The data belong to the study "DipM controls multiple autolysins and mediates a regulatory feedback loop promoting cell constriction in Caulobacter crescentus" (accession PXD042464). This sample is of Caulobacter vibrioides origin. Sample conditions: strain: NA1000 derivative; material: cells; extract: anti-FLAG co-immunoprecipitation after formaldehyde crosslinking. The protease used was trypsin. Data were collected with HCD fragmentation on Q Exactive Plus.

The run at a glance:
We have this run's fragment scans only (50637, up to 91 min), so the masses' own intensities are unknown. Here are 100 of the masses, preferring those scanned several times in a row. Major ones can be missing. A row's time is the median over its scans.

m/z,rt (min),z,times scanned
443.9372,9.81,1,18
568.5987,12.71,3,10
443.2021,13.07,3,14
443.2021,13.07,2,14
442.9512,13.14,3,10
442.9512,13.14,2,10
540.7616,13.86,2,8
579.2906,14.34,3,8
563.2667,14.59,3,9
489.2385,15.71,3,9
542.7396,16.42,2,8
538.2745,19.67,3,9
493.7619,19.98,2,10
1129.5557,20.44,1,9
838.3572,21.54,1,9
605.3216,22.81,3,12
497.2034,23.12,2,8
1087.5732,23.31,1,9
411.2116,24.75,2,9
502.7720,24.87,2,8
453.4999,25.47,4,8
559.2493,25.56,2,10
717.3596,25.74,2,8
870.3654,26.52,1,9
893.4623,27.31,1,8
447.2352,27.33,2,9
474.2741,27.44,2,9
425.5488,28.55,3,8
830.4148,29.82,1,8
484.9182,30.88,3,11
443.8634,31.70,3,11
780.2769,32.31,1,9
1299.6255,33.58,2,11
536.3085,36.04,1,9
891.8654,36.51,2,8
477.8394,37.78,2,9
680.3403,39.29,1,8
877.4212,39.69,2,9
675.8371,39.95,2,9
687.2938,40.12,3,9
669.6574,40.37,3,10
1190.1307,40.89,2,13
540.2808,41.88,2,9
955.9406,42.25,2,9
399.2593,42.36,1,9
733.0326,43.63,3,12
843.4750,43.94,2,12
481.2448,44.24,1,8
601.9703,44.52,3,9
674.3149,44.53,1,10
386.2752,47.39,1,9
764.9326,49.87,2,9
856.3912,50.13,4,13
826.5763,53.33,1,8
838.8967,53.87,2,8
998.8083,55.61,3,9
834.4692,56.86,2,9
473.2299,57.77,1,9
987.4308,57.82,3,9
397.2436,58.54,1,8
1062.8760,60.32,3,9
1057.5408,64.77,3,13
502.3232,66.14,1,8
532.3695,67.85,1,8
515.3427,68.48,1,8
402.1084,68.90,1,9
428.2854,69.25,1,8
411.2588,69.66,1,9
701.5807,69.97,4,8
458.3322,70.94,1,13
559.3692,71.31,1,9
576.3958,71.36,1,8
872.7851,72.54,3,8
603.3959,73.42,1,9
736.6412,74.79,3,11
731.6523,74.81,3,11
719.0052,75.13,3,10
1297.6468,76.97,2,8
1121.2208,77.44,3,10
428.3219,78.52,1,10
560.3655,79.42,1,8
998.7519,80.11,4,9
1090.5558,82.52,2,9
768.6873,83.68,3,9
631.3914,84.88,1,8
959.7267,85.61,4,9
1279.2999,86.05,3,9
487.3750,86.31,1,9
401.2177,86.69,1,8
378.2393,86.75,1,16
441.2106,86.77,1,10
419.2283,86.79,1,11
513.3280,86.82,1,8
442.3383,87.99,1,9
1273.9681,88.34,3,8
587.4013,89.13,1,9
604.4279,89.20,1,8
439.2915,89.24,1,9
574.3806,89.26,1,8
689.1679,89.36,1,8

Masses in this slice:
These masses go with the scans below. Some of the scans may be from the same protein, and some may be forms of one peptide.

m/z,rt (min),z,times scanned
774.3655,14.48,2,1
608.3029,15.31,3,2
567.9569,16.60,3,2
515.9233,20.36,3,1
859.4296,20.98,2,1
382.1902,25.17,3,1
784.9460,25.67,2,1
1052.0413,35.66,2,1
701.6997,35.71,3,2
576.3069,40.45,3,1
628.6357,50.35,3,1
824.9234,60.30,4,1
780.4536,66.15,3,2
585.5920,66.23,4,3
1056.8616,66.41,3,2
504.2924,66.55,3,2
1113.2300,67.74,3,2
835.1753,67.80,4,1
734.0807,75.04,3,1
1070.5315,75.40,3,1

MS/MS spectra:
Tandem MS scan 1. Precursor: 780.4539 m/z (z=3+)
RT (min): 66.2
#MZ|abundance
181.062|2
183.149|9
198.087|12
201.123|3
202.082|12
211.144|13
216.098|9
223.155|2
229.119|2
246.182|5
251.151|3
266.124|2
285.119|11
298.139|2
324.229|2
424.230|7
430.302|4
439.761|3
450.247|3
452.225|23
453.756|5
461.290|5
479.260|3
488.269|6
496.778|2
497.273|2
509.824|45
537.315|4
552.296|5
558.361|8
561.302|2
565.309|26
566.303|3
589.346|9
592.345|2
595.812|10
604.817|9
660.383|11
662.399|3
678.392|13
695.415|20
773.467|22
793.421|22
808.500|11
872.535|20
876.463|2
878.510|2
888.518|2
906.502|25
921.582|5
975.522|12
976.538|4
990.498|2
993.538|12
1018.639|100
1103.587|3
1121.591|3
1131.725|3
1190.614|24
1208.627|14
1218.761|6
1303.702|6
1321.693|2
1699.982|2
Putative peptide: SNIHIIDLSQSIPLLHQALVK (prob. 99%)
From: Small ribosomal subunit protein uS2 (rpsB, B8GWS3)
Assigned peaks:
- internal IP-CO, 183.149
- internal SQ-H2O, 198.087
- internal LS, 201.123
- b2+, 202.082
- internal IP, 211.144
- internal SQ, 216.098
- internal IH-CO, 223.155
- internal ID, 229.119
- y2+, 246.182
- internal IH, 251.151
- internal HQ, 266.124
- b3-NH3+, 298.139
- internal IPL, 324.229
- a4+, 424.230
- y4+, 430.302
- internal LHQA, 450.247
- b4+, 452.225
- b8++, 453.756
- internal PLLH, 461.290
- internal HIID, 479.260
- b9-H2O++, 488.269
- b9++, 497.273
- y9++, 509.824
- a5+, 537.315
- b10-H2O++, 552.296
- y5+, 558.361
- b10++, 561.302
- b5+, 565.309
- internal PLLHQ, 589.346
- b11-H2O++, 595.812
- b11++, 604.817
- b6-H2O+, 660.383
- b6+, 678.392
- y6+, 695.415
- b7+, 793.421
- y7+, 808.500
- a8+, 878.510
- b8+, 906.502
- y8+, 921.582
- b9-H2O+, 975.522
- b9+, 993.538
- y9+, 1018.639
- b10-H2O+, 1103.587
- b10+, 1121.591
- y10+, 1131.725
- b11-H2O+, 1190.614
- b11+, 1208.627
- y11+, 1218.761
- b12-H2O+, 1303.702

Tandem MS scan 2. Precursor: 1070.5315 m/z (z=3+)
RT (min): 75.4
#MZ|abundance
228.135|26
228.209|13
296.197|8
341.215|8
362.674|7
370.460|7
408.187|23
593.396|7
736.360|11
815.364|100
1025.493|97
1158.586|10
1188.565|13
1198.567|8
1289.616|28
Putative peptide: LNIPVVAILDTNC[+57.0215]DPDGITYPIPGNDDAAR (prob. 60%)
From: Small ribosomal subunit protein uS2 (rpsB, B8GWS3), if the peptide is right
Assigned peaks:
- b2+, 228.135
- internal PVV, 296.197
- b3+, 341.215
- y8++, 408.187
- y8+, 815.364
- y10+, 1025.493
- y11+, 1188.565
- y12+, 1289.616

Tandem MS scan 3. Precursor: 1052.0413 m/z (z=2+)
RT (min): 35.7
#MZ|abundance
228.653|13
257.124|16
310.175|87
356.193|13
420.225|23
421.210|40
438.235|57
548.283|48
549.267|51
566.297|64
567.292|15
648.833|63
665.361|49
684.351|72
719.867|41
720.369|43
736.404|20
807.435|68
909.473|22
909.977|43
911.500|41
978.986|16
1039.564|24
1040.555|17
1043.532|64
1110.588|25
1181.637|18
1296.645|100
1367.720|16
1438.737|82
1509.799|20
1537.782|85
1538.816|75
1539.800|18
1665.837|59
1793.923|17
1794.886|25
Putative peptide: VGELREQVQAADAAVQQYK (prob. 99%)
From: non-specific protein-tyrosine kinase (CCNA_00163, A0A0H3C4L4)
Assigned peaks:
- internal QQ, 257.124
- y2+, 310.175
- internal QVQ, 356.193
- y3-H2O+, 420.225
- y3-NH3+, 421.210
- y3+, 438.235
- y4-H2O+, 548.283
- y4-NH3+, 549.267
- y4+, 566.297
- b12++, 648.833
- y5+, 665.361
- b13++, 684.351
- b14++, 719.867
- b14++ 13C, 720.369
- y6+, 736.404
- y7+, 807.435
- y16++, 909.473
- y16++ 13C, 909.977
- b8+, 911.500
- b18++, 978.986
- b9+, 1039.564
- p-NH3++, 1043.532
- b10+, 1110.588
- b11+, 1181.637
- b12+, 1296.645
- b14+, 1438.737
- a15+, 1509.799
- b15+, 1537.782
- b16+, 1665.837
- b17+, 1793.923

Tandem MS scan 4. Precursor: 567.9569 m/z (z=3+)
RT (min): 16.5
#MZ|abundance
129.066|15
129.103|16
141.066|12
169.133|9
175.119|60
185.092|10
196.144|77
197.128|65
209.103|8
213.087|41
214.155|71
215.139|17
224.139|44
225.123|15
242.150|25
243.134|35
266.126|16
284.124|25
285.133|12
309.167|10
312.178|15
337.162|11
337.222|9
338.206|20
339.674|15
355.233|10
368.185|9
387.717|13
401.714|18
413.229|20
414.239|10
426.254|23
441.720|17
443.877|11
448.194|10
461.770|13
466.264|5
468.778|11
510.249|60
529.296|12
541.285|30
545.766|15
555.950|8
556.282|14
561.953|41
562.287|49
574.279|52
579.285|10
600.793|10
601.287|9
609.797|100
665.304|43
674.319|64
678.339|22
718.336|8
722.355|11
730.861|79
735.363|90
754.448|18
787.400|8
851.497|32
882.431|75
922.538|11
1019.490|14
Putative peptide: QLLEAGAHFGHQTHR (prob. 99%)
From: Small ribosomal subunit protein uS2 (rpsB, B8GWS3)
Assigned peaks:
- internal AG, 129.066
- y1+, 175.119
- internal AH, 209.103
- a2+, 214.155
- internal LE-CO, 215.139
- b2-H2O+, 224.139
- b2-NH3+, 225.123
- b2+, 242.150
- internal LE, 243.134
- internal HQ, 266.126
- internal HF, 285.133
- y2+, 312.178
- internal AGAH, 337.162
- b3-H2O+, 337.222
- b3-NH3+, 338.206
- y5++, 339.674
- b3+, 355.233
- y6++, 368.185
- b8-H2O++, 401.714
- y3+, 413.229
- y7++, 441.720
- b4-H2O+, 466.264
- y8++, 510.249
- y4+, 541.285
- y9++, 545.766
- p-H2O+++, 561.953
- p-H2O+++ 13C, 562.287
- y10++, 574.279
- y11-H2O++, 600.793
- y11-NH3++, 601.287
- y11++, 609.797
- y12++, 674.319
- y5+, 678.339
- y6-NH3+, 718.336
- y13++, 730.861
- y6+, 735.363
- y14++, 787.400
- y7+, 882.431
- y8+, 1019.490

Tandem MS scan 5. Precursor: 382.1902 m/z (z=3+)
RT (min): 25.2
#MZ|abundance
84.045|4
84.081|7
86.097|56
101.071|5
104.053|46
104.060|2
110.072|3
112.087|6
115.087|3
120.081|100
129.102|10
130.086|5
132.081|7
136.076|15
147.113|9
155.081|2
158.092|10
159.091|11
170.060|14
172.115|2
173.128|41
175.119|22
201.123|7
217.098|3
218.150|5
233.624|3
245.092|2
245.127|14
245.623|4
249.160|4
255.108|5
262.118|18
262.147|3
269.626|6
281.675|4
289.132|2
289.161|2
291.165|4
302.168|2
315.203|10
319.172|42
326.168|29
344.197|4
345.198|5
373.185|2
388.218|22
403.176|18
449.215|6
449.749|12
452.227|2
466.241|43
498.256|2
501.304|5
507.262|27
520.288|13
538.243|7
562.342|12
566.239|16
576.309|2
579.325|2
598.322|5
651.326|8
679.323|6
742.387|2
Putative peptide: MDRYIFGSR (prob. 99%)
From: Small ribosomal subunit protein uS2 (rpsB, B8GWS3)
Assigned peaks:
- imm(L/I), 86.097
- imm(M), 104.053
- imm(R-NH3), 112.087
- imm(F), 120.081
- imm(Y), 136.076
- y1-NH3+, 158.092
- y1+, 175.119
- y4++, 233.624
- y2-NH3+, 245.127
- y3+, 319.172
- b3+, 403.176
- y4-NH3+, 449.215
- y7++, 449.749
- y4+, 466.241
- y8-H2O++, 498.256
- y8++, 507.262
- a4+, 538.243
- b4+, 566.239
- y5+, 579.325
- a5+, 651.326
- b5+, 679.323
- y6+, 742.387

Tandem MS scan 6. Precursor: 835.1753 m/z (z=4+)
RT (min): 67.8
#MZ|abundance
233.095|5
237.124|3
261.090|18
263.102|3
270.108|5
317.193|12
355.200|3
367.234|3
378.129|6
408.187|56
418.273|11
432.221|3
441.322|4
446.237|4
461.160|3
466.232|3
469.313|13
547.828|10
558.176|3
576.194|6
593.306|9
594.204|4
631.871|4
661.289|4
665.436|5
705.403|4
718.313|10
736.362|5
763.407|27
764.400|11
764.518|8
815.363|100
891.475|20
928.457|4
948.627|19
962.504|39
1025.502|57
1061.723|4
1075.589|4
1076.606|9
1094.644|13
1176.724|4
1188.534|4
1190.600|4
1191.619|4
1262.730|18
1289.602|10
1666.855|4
Putative peptide: KLNIPVVAILDTNC[+57.0215]DPDGITYPIPGNDDAAR (prob. 99%)
From: Small ribosomal subunit protein uS2 (rpsB, B8GWS3)
Assigned peaks:
- internal PDG, 270.108
- y3+, 317.193
- internal PVVA, 367.234
- y8++, 408.187
- b8++, 418.273
- y4+, 432.221
- a4+, 441.322
- b4+, 469.313
- y6+, 661.289
- b6+, 665.436
- y7+, 718.313
- b7+, 764.518
- y8+, 815.363
- y9+, 928.457
- b9+, 948.627
- y10+, 1025.502
- b10+, 1061.723
- b11+, 1176.724
- y12+, 1289.602
- b15+, 1666.855

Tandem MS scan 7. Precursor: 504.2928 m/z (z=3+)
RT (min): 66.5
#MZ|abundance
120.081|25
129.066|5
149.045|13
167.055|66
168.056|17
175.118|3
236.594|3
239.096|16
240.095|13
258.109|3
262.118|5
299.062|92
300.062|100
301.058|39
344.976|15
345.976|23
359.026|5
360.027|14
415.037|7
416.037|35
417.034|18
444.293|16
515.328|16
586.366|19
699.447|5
Putative peptide: GAELDAAALIAAGVIR (prob. 90%)
From: Large ribosomal subunit protein uL15 (rplO, B8H4F3)
Assigned peaks:
- b2+, 129.066
- y1+, 175.118
- b3-H2O+, 240.095
- b3+, 258.109
- y4+, 444.293
- y5+, 515.328
- y6+, 586.366
- y7+, 699.447

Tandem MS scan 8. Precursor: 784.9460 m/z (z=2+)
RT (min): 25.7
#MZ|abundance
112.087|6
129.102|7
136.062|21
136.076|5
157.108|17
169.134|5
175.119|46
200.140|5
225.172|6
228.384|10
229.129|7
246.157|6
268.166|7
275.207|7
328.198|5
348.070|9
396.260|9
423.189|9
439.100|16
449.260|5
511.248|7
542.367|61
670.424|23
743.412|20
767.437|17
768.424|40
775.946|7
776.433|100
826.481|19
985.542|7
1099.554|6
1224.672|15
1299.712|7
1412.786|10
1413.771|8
Putative peptide: RIISNLEAQAQVAR (prob. 99%)
From: non-specific protein-tyrosine kinase (CCNA_00163, A0A0H3C4L4)
Assigned peaks:
- imm(R-NH3), 112.087
- y1-H2O+, 157.108
- y1+, 175.119
- y2-NH3+, 229.129
- y2+, 246.157
- y3-NH3+, 328.198
- b8++, 449.260
- y7+, 743.412
- p-H2O++, 775.946
- p-NH3++, 776.433
- b7+, 826.481
- y9+, 985.542
- b11+, 1224.672
- y12+, 1299.712
- y13+, 1412.786

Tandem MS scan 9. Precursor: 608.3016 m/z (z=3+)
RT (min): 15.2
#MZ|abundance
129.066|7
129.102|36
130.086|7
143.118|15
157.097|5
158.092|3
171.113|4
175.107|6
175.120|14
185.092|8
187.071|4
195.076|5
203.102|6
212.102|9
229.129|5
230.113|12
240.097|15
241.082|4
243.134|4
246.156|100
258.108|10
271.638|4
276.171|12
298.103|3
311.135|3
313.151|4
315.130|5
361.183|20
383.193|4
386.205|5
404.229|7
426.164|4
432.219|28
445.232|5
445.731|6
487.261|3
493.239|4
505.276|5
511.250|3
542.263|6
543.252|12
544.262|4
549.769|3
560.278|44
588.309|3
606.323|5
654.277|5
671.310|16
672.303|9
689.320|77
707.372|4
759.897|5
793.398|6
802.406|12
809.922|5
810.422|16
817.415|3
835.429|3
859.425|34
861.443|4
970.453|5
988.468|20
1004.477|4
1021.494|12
Putative peptide: FKQTTTQEGIEQADAR (prob. 98%)
From: non-specific protein-tyrosine kinase (CCNA_00163, A0A0H3C4L4)
Assigned peaks:
- internal GI-CO, 143.118
- y1-NH3+, 158.092
- internal GI, 171.113
- internal TT-CO, 175.107
- y1+, 175.120
- internal TT-H2O, 185.092
- internal EG, 187.071
- internal TT, 203.102
- internal QT-H2O, 212.102
- y2-NH3+, 229.129
- internal QT, 230.113
- internal QE-H2O, 240.097
- internal IE, 243.134
- y2+, 246.156
- internal QE, 258.108
- y5-H2O++, 271.638
- b2+, 276.171
- internal QEG, 315.130
- y3+, 361.183
- b3+, 404.229
- y4+, 432.219
- b4-H2O+, 487.261
- b4+, 505.276
- b9++, 511.250
- y5-H2O+, 542.263
- y5-NH3+, 543.252
- y5+, 560.278
- b5-H2O+, 588.309
- b5+, 606.323
- y6-H2O+, 671.310
- y6+, 689.320
- b6+, 707.372
- y7+, 802.406
- b7-H2O+, 817.415
- b7+, 835.429
- y8+, 859.425
- y9-H2O+, 970.453
- y9+, 988.468
- b9-NH3+, 1004.477
- b9+, 1021.494

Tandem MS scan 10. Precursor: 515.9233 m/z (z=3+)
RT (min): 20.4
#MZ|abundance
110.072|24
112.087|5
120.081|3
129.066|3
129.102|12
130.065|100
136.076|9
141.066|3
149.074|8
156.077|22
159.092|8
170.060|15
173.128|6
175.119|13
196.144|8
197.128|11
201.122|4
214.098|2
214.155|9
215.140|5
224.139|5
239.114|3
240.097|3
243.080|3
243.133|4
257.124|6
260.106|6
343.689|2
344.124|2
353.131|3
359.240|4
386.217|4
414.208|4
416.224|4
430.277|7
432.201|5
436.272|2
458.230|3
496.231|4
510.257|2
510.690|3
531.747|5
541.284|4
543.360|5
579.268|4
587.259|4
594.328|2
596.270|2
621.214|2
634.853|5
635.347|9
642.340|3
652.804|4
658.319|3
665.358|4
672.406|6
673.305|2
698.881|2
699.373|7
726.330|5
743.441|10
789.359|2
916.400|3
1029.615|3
Relative to scan 4, this peptide measures about 156.10 Da lighter. Moved by the same mass, divided by the ion's charge: that scan's y2+ to 156.077 (y1+ here), y3+ to 257.124 (y2+ here), y6+ to 579.268 (y5+ here), y7+ to 726.330 (y6+ here), y8++ to 432.201 (y7++ here).
Putative peptide: QLLEAGAHFGHQTH (prob. 99%)
From: Small ribosomal subunit protein uS2 (rpsB, B8GWS3)
Assigned peaks:
- imm(H), 110.072
- imm(F), 120.081
- y2++, 129.066
- y1+, 156.077
- a2+, 214.155
- b2-H2O+, 224.139
- y2-H2O+, 239.114
- y2+, 257.124
- y7++, 432.201
- y9++, 496.231
- p-NH3+++, 510.257
- y10++, 531.747
- y5+, 579.268
- y11-H2O++, 587.259
- b6-H2O+, 594.328
- y11++, 596.270
- y12++, 652.804
- b7-H2O+, 665.358
- y6+, 726.330
- y8-H2O+, 916.400

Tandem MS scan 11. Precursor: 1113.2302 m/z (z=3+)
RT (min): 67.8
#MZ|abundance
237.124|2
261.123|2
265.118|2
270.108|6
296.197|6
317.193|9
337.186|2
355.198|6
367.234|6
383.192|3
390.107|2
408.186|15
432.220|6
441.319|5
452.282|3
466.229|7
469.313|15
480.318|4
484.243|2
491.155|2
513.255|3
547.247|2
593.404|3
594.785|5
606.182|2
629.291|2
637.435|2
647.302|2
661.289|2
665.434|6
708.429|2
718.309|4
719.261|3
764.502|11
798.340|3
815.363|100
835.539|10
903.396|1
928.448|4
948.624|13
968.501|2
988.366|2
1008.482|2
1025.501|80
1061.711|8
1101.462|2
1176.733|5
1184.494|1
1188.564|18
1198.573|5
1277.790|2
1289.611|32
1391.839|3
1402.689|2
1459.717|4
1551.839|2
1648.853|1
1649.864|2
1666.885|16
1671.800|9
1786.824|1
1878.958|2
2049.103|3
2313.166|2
Same neutral mass as scan 6, in a different charge state and at about the same time. The peaks in common include that scan's y4+, y6+, y7+, y8+, y8++, y9+, y10+ and y12+.
Putative peptide: KLNIPVVAILDTNC[+57.0215]DPDGITYPIPGNDDAAR (prob. 99%)
From: Small ribosomal subunit protein uS2 (rpsB, B8GWS3)
Assigned peaks:
- internal YP, 261.123
- y5-H2O++, 265.118
- internal PDG, 270.108
- internal PVV, 296.197
- y3+, 317.193
- internal PVVA, 367.234
- internal PDGI, 383.192
- internal NC[+57.0215]D, 390.107
- y8++, 408.186
- y4+, 432.220
- a4+, 441.319
- b4-NH3+, 452.282
- b4+, 469.313
- internal PVVAI, 480.318
- internal PDGIT, 484.243
- internal DTNC[+57.0215], 491.155
- y10++, 513.255
- y5+, 547.247
- internal PVVAIL, 593.404
- y11++, 594.785
- a6+, 637.435
- internal PDGITY, 647.302
- y6+, 661.289
- b6+, 665.434
- y7+, 718.309
- b7+, 764.502
- y8-NH3+, 798.340
- y8+, 815.363
- b8+, 835.539
- y9+, 928.448
- b9+, 948.624
- b18++, 968.501
- y10-NH3+, 1008.482
- y10+, 1025.501
- b10+, 1061.711
- b11+, 1176.733
- y11+, 1188.564
- b12+, 1277.790
- y12+, 1289.611
- y13+, 1402.689
- y14+, 1459.717
- b15-NH3+, 1649.864
- b15+, 1666.885
- y16+, 1671.800
- y17+, 1786.824
- b17+, 1878.958
- b21+, 2313.166

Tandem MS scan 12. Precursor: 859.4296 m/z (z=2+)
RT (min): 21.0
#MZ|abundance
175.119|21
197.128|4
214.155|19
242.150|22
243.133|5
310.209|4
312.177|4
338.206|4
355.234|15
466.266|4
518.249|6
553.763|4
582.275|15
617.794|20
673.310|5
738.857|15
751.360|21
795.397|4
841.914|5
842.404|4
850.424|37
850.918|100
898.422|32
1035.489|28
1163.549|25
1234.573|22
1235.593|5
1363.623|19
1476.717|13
Against scan 4, this peptide measures about 16.00 Da heavier. The peaks in common include scan 4's b2+, b3+, y1+ and y2+. Moved by the same mass, divided by the ion's charge: scan 4's y6+ to 751.360, y7+ to 898.422, y8+ to 1035.489, y8++ to 518.249, y9++ to 553.763.
Putative peptide: QLLEAGAHFGH[+15.9949]QTHR (prob. 60%); or QLLEAGAHFGHQTH[+15.9949]R (prob. 15%)
From: Small ribosomal subunit protein uS2 (rpsB, B8GWS3), if the peptide is right
Assigned peaks, assuming the first:
- y1+, 175.119
- a2+, 214.155
- b2+, 242.150
- internal LE, 243.133
- y2+, 312.177
- b3-NH3+, 338.206
- b3+, 355.234
- b4-H2O+, 466.266
- y8++, 518.249
- y9++, 553.763
- y10++, 582.275
- y11++, 617.794
- y12-H2O++, 673.310
- y13++, 738.857
- y6+, 751.360
- y14++, 795.397
- p-H2O++, 850.424
- p-NH3++, 850.918
- y7+, 898.422
- y8+, 1035.489
- y10+, 1163.549
- y11+, 1234.573
- y12+, 1363.623
- y13+, 1476.717

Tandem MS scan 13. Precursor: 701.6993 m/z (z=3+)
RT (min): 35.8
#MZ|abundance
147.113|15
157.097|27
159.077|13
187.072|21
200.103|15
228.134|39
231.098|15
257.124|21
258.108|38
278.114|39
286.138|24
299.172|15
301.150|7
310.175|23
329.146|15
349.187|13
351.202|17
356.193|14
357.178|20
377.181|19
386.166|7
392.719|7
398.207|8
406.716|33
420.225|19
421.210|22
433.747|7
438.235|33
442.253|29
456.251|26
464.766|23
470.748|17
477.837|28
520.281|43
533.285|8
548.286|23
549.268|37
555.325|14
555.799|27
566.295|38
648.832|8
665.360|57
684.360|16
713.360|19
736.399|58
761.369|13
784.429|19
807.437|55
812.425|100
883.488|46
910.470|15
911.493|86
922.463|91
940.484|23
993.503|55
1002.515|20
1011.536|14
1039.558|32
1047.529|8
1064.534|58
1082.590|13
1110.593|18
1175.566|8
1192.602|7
Same neutral mass as scan 3, in a different charge state and at about the same time. The peaks in common include that scan's b10+, b12++, y2+, y3+, y4+, y5+, y6+ and y7+.
Putative peptide: VGELREQVQAADAAVQQYK (prob. 99%)
From: non-specific protein-tyrosine kinase (CCNA_00163, A0A0H3C4L4)
Assigned peaks:
- y1+, 147.113
- b2+, 157.097
- internal GE-CO, 159.077
- internal GE, 187.072
- internal QA, 200.103
- internal QV, 228.134
- internal QQ, 257.124
- internal EQ, 258.108
- b3+, 286.138
- internal VQA, 299.172
- y2+, 310.175
- internal AADA, 329.146
- internal QVQ, 356.193
- internal EQV, 357.178
- internal QAAD, 386.166
- b7-NH3++, 398.207
- b7++, 406.716
- y3-H2O+, 420.225
- y3-NH3+, 421.210
- y3+, 438.235
- b8++, 456.251
- b9++, 520.281
- y4-H2O+, 548.286
- y4-NH3+, 549.268
- b5+, 555.325
- b10++, 555.799
- y4+, 566.295
- b12++, 648.832
- y5+, 665.360
- b6+, 684.360
- y6+, 736.399
- a7+, 784.429
- y7+, 807.437
- b7+, 812.425
- b8+, 911.493
- y8+, 922.463
- y9+, 993.503
- y18++, 1002.515
- b9+, 1039.558
- y10+, 1064.534
- a10+, 1082.590
- b10+, 1110.593
- y11-NH3+, 1175.566
- y11+, 1192.602

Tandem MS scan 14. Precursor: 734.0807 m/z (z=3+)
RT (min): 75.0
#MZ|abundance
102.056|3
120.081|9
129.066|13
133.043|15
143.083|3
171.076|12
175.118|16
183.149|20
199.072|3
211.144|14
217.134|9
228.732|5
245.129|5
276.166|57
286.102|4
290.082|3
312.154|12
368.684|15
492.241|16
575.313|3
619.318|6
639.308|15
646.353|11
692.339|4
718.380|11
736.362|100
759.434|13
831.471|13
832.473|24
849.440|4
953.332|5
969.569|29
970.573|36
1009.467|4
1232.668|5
Putative peptide: GRYEIVLLDTAPLLAIADTR (prob. 90%)
From: non-specific protein-tyrosine kinase (CCNA_00163, A0A0H3C4L4)
Assigned peaks:
- imm(E), 102.056
- y1+, 175.118
- y2+, 276.166
- y5+, 575.313
- b5+, 619.318
- y6+, 646.353
- b6+, 718.380
- y7+, 759.434
- b7+, 831.471
- y9+, 969.569

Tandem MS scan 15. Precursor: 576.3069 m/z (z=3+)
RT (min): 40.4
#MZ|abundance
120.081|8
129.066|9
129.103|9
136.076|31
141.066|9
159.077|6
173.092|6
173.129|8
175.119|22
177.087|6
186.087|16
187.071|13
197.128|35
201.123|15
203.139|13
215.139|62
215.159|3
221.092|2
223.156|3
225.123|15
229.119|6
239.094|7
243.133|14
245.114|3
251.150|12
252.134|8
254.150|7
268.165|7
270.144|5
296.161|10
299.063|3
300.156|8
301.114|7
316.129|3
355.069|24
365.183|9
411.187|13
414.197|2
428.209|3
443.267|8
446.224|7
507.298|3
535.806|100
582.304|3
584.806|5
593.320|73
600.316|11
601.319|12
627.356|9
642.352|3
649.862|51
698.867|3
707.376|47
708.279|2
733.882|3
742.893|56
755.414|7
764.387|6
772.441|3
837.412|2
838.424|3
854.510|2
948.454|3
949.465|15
Putative peptide: ELADIDGQIQAEIRR (prob. 99%)
From: non-specific protein-tyrosine kinase (CCNA_00163, A0A0H3C4L4)
Assigned peaks:
- internal AD-CO, 159.077
- y1+, 175.119
- internal GQ, 186.087
- internal AD, 187.071
- internal DI-CO, 201.123
- a2+, 215.139
- b2-H2O+, 225.123
- internal DI, 229.119
- b2+, 243.133
- b3-H2O+, 296.161
- internal LAD, 300.156
- internal DGQ, 301.114
- b4-H2O+, 411.187
- internal IDGQ, 414.197
- y7++, 443.267
- y8++, 507.298
- y9++, 535.806
- y10-NH3++, 584.806
- y10++, 593.320
- y5-NH3+, 627.356
- y11++, 649.862
- y12-NH3++, 698.867
- y12++, 707.376
- y13-H2O++, 733.882
- y13++, 742.893
- y6-NH3+, 755.414
- y6+, 772.441

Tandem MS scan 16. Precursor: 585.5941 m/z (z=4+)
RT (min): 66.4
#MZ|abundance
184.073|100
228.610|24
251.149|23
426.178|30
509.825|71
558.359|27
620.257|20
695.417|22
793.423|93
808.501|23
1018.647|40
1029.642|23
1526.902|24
The same neutral mass as scan 1, in a different charge state and at about the same time. Recurring here: scan 1's b7+, y5+, y6+, y7+, y9+ and y9++.
Putative peptide: SNIHIIDLSQSIPLLHQALVK (prob. 90%)
From: Small ribosomal subunit protein uS2 (rpsB, B8GWS3)
Assigned peaks:
- b2-H2O+, 184.073
- internal IH, 251.149
- y9++, 509.825
- y5+, 558.359
- y6+, 695.417
- b7+, 793.423
- y7+, 808.501
- y9+, 1018.647

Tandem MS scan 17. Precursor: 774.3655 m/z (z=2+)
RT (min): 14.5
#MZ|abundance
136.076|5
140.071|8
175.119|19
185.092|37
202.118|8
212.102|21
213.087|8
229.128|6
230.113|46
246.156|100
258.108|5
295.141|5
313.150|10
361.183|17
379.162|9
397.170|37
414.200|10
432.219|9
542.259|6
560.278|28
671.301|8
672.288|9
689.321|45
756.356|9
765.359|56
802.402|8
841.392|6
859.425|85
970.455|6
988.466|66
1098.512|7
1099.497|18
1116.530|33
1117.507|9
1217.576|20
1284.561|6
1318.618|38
Relative to scan 9, this peptide measures about 275.17 Da lighter. Recurring here: that scan's y1+, y2+, y3+, y4+ and y7+. Shifted by that mass: scan 9's b4+ to 230.113 (b2+ here).
Putative peptide: QTTTQEGIEQADAR (prob. 99%)
From: non-specific protein-tyrosine kinase (CCNA_00163, A0A0H3C4L4)
Assigned peaks:
- y1+, 175.119
- a2+, 202.118
- b2-H2O+, 212.102
- b2-NH3+, 213.087
- y2-NH3+, 229.128
- b2+, 230.113
- y2+, 246.156
- internal QE, 258.108
- b3-H2O+, 313.150
- y3+, 361.183
- b4-H2O+, 414.200
- y4+, 432.219
- b5-H2O+, 542.259
- b5+, 560.278
- b6-H2O+, 671.301
- b6-NH3+, 672.288
- b6+, 689.321
- p-H2O++, 765.359
- y7+, 802.402
- b8-H2O+, 841.392
- b8+, 859.425
- b9-H2O+, 970.455
- b9+, 988.466
- b10-H2O+, 1098.512
- b10-NH3+, 1099.497
- b10+, 1116.530
- y11+, 1217.576
- b12-H2O+, 1284.561
- y12+, 1318.618

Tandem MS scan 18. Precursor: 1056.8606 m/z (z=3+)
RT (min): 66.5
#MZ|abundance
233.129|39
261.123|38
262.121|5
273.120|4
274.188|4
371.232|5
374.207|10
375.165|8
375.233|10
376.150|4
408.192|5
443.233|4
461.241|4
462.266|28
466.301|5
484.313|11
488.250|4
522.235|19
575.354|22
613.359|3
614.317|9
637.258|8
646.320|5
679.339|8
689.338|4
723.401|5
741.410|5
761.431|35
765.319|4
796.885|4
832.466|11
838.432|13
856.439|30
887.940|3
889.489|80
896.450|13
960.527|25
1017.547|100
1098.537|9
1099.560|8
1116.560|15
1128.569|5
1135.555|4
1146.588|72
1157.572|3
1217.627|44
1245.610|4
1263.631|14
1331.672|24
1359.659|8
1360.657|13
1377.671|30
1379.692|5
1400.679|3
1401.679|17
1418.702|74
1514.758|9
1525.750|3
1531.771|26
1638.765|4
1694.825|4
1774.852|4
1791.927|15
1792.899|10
Putative peptide: ELKLEQDPYFNPYLSNAEGAGAWLSTVR (prob. 99%)
From: non-specific protein-tyrosine kinase (CCNA_00163, A0A0H3C4L4)
Assigned peaks:
- internal PY-CO, 233.129
- internal PY, 261.123
- internal FN, 262.121
- internal SNA, 273.120
- y2+, 274.188
- b3+, 371.232
- internal PYL, 374.207
- internal NPY, 375.165
- y3+, 375.233
- internal DPY, 376.150
- internal PYF, 408.192
- internal PYLS, 461.241
- y4+, 462.266
- b4-H2O+, 466.301
- b4+, 484.313
- internal NPYL, 488.250
- internal PYFN, 522.235
- y5+, 575.354
- b5+, 613.359
- internal PYLSNA, 646.320
- b11++, 689.338
- b6-H2O+, 723.401
- b6+, 741.410
- y6+, 761.431
- y7+, 832.466
- b7-H2O+, 838.432
- b7+, 856.439
- y17-NH3++, 887.940
- y8+, 889.489
- y17++, 896.450
- y9+, 960.527
- y10+, 1017.547
- b9-H2O+, 1098.537
- b9+, 1116.560
- y11-H2O+, 1128.569
- y11+, 1146.588
- y12+, 1217.627
- b10-H2O+, 1245.610
- b10+, 1263.631
- y13+, 1331.672
- b11-H2O+, 1359.659
- b11-NH3+, 1360.657
- b11+, 1377.671
- y14-H2O+, 1400.679
- y14-NH3+, 1401.679
- y14+, 1418.702
- y15-NH3+, 1514.758
- y15+, 1531.771
- y17-NH3+, 1774.852
- y17+, 1791.927

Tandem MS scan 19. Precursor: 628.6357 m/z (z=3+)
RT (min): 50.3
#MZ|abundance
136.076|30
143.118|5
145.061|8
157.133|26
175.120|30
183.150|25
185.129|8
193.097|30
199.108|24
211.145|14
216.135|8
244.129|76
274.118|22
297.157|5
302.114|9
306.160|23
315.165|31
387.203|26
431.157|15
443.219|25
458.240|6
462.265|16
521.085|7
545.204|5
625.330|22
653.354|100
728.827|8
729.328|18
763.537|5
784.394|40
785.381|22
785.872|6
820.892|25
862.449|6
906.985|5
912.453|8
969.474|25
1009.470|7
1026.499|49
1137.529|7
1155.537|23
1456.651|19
Putative peptide: SGVAIN[-17.0265]GFEGGQMPLHMR (prob. 70%)
From: Large ribosomal subunit protein uL15 (rplO, B8H4F3), if the peptide is right
Assigned peaks:
- b2+, 145.061
- internal AI-CO, 157.133
- y1+, 175.120
- internal PL-CO, 183.150
- internal AI, 185.129
- internal PL, 211.145
- a3+, 216.135
- b3+, 244.129
- b4-H2O+, 297.157
- internal N[-17.0265]GF, 302.114
- y2+, 306.160
- b4+, 315.165
- internal N[-17.0265]GFE, 431.157
- y3+, 443.219
- y5+, 653.354
- y13++, 728.827
- y6+, 784.394
- y15++, 820.892
- y7+, 912.453
- y8+, 969.474
- y9-NH3+, 1009.470
- y9+, 1026.499
- y10-H2O+, 1137.529
- y10+, 1155.537
- y13+, 1456.651

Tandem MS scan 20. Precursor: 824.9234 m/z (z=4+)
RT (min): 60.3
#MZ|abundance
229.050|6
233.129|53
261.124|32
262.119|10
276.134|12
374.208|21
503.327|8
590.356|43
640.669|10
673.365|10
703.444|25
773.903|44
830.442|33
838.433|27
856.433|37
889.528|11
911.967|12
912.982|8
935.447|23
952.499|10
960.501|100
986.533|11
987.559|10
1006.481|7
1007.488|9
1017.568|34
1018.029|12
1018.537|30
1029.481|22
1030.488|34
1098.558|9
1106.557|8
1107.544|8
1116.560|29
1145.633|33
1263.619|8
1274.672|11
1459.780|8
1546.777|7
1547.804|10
Compared with scan 18, the neutral mass is about 128.10 Da heavier. The peaks in common include that scan's b7+, b9+ and b10+. Moved by the same mass: scan 18's y3+ to 503.327 (y4+ here), y4+ to 590.356 (y5+ here), y5+ to 703.444 (y6+ here), y6+ to 889.528 (y7+ here), y10+ to 1145.633 (y11+ here).
Putative peptide: ELKLEQDPYFNPYLSNAEGAGAWLSTVRK (prob. 99%)
From: non-specific protein-tyrosine kinase (CCNA_00163, A0A0H3C4L4)
Assigned peaks:
- internal PY-CO, 233.129
- internal PY, 261.124
- internal FN, 262.119
- internal PYL, 374.208
- y4+, 503.327
- y5+, 590.356
- y18+++, 640.669
- y13++, 673.365
- y6+, 703.444
- y15++, 773.903
- y16++, 830.442
- b7-H2O+, 838.433
- b7+, 856.433
- y7+, 889.528
- y17++, 911.967
- y18++, 960.501
- y9+, 1017.568
- b9-H2O+, 1098.558
- b9+, 1116.560
- y11+, 1145.633
- b10+, 1263.619
- y12+, 1274.672
- y14+, 1459.780
- y15+, 1546.777

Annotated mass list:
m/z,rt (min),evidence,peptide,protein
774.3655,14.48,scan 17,QTTTQEGIEQADAR,non-specific protein-tyrosine kinase (A0A0H3C4L4)
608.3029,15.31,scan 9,FKQTTTQEGIEQADAR,non-specific protein-tyrosine kinase (A0A0H3C4L4)
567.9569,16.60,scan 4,QLLEAGAHFGHQTHR,rpsB
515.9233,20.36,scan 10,QLLEAGAHFGHQTH,rpsB
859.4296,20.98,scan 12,QLLEAGAHFGH[+15.9949]QTHR (uncertain),"rpsB, if the peptide is right"
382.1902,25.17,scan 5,MDRYIFGSR,rpsB
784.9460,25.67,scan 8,RIISNLEAQAQVAR,non-specific protein-tyrosine kinase (A0A0H3C4L4)
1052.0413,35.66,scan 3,VGELREQVQAADAAVQQYK,non-specific protein-tyrosine kinase (A0A0H3C4L4)
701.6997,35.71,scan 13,VGELREQVQAADAAVQQYK,non-specific protein-tyrosine kinase (A0A0H3C4L4)
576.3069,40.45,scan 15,ELADIDGQIQAEIRR,non-specific protein-tyrosine kinase (A0A0H3C4L4)
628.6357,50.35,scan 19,SGVAIN[-17.0265]GFEGGQMPLHMR (uncertain),"rplO, if the peptide is right"
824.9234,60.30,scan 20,ELKLEQDPYFNPYLSNAEGAGAWLSTVRK,non-specific protein-tyrosine kinase (A0A0H3C4L4)
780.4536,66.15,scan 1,SNIHIIDLSQSIPLLHQALVK,rpsB
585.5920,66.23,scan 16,SNIHIIDLSQSIPLLHQALVK,rpsB
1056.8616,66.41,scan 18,ELKLEQDPYFNPYLSNAEGAGAWLSTVR,non-specific protein-tyrosine kinase (A0A0H3C4L4)
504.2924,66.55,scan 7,GAELDAAALIAAGVIR,rplO
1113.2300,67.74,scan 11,KLNIPVVAILDTNC[+57.0215]DPDGITYPIPGNDDAAR,rpsB
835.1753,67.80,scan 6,KLNIPVVAILDTNC[+57.0215]DPDGITYPIPGNDDAAR,rpsB
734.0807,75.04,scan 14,GRYEIVLLDTAPLLAIADTR,non-specific protein-tyrosine kinase (A0A0H3C4L4)
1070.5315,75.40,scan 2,LNIPVVAILDTNC[+57.0215]DPDGITYPIPGNDDAAR (uncertain),"rpsB, if the peptide is right"

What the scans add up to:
- Scans 1, 4, 5, 6, 10, 11 and 16: 5 peptides of Small ribosomal subunit protein uS2 (rpsB, B8GWS3). These scans cover residues 10-24, 29-58 and 179-209 of its 268 residues. Scans 2 and 12 may belong here too.
- Scans 3, 8, 9, 13, 14, 15, 17, 18 and 20: 8 peptides of non-specific protein-tyrosine kinase (CCNA_00163, A0A0H3C4L4). These scans cover residues 110-138, 223-241, 339-366, 414-429 and 649-668 of its 739 residues.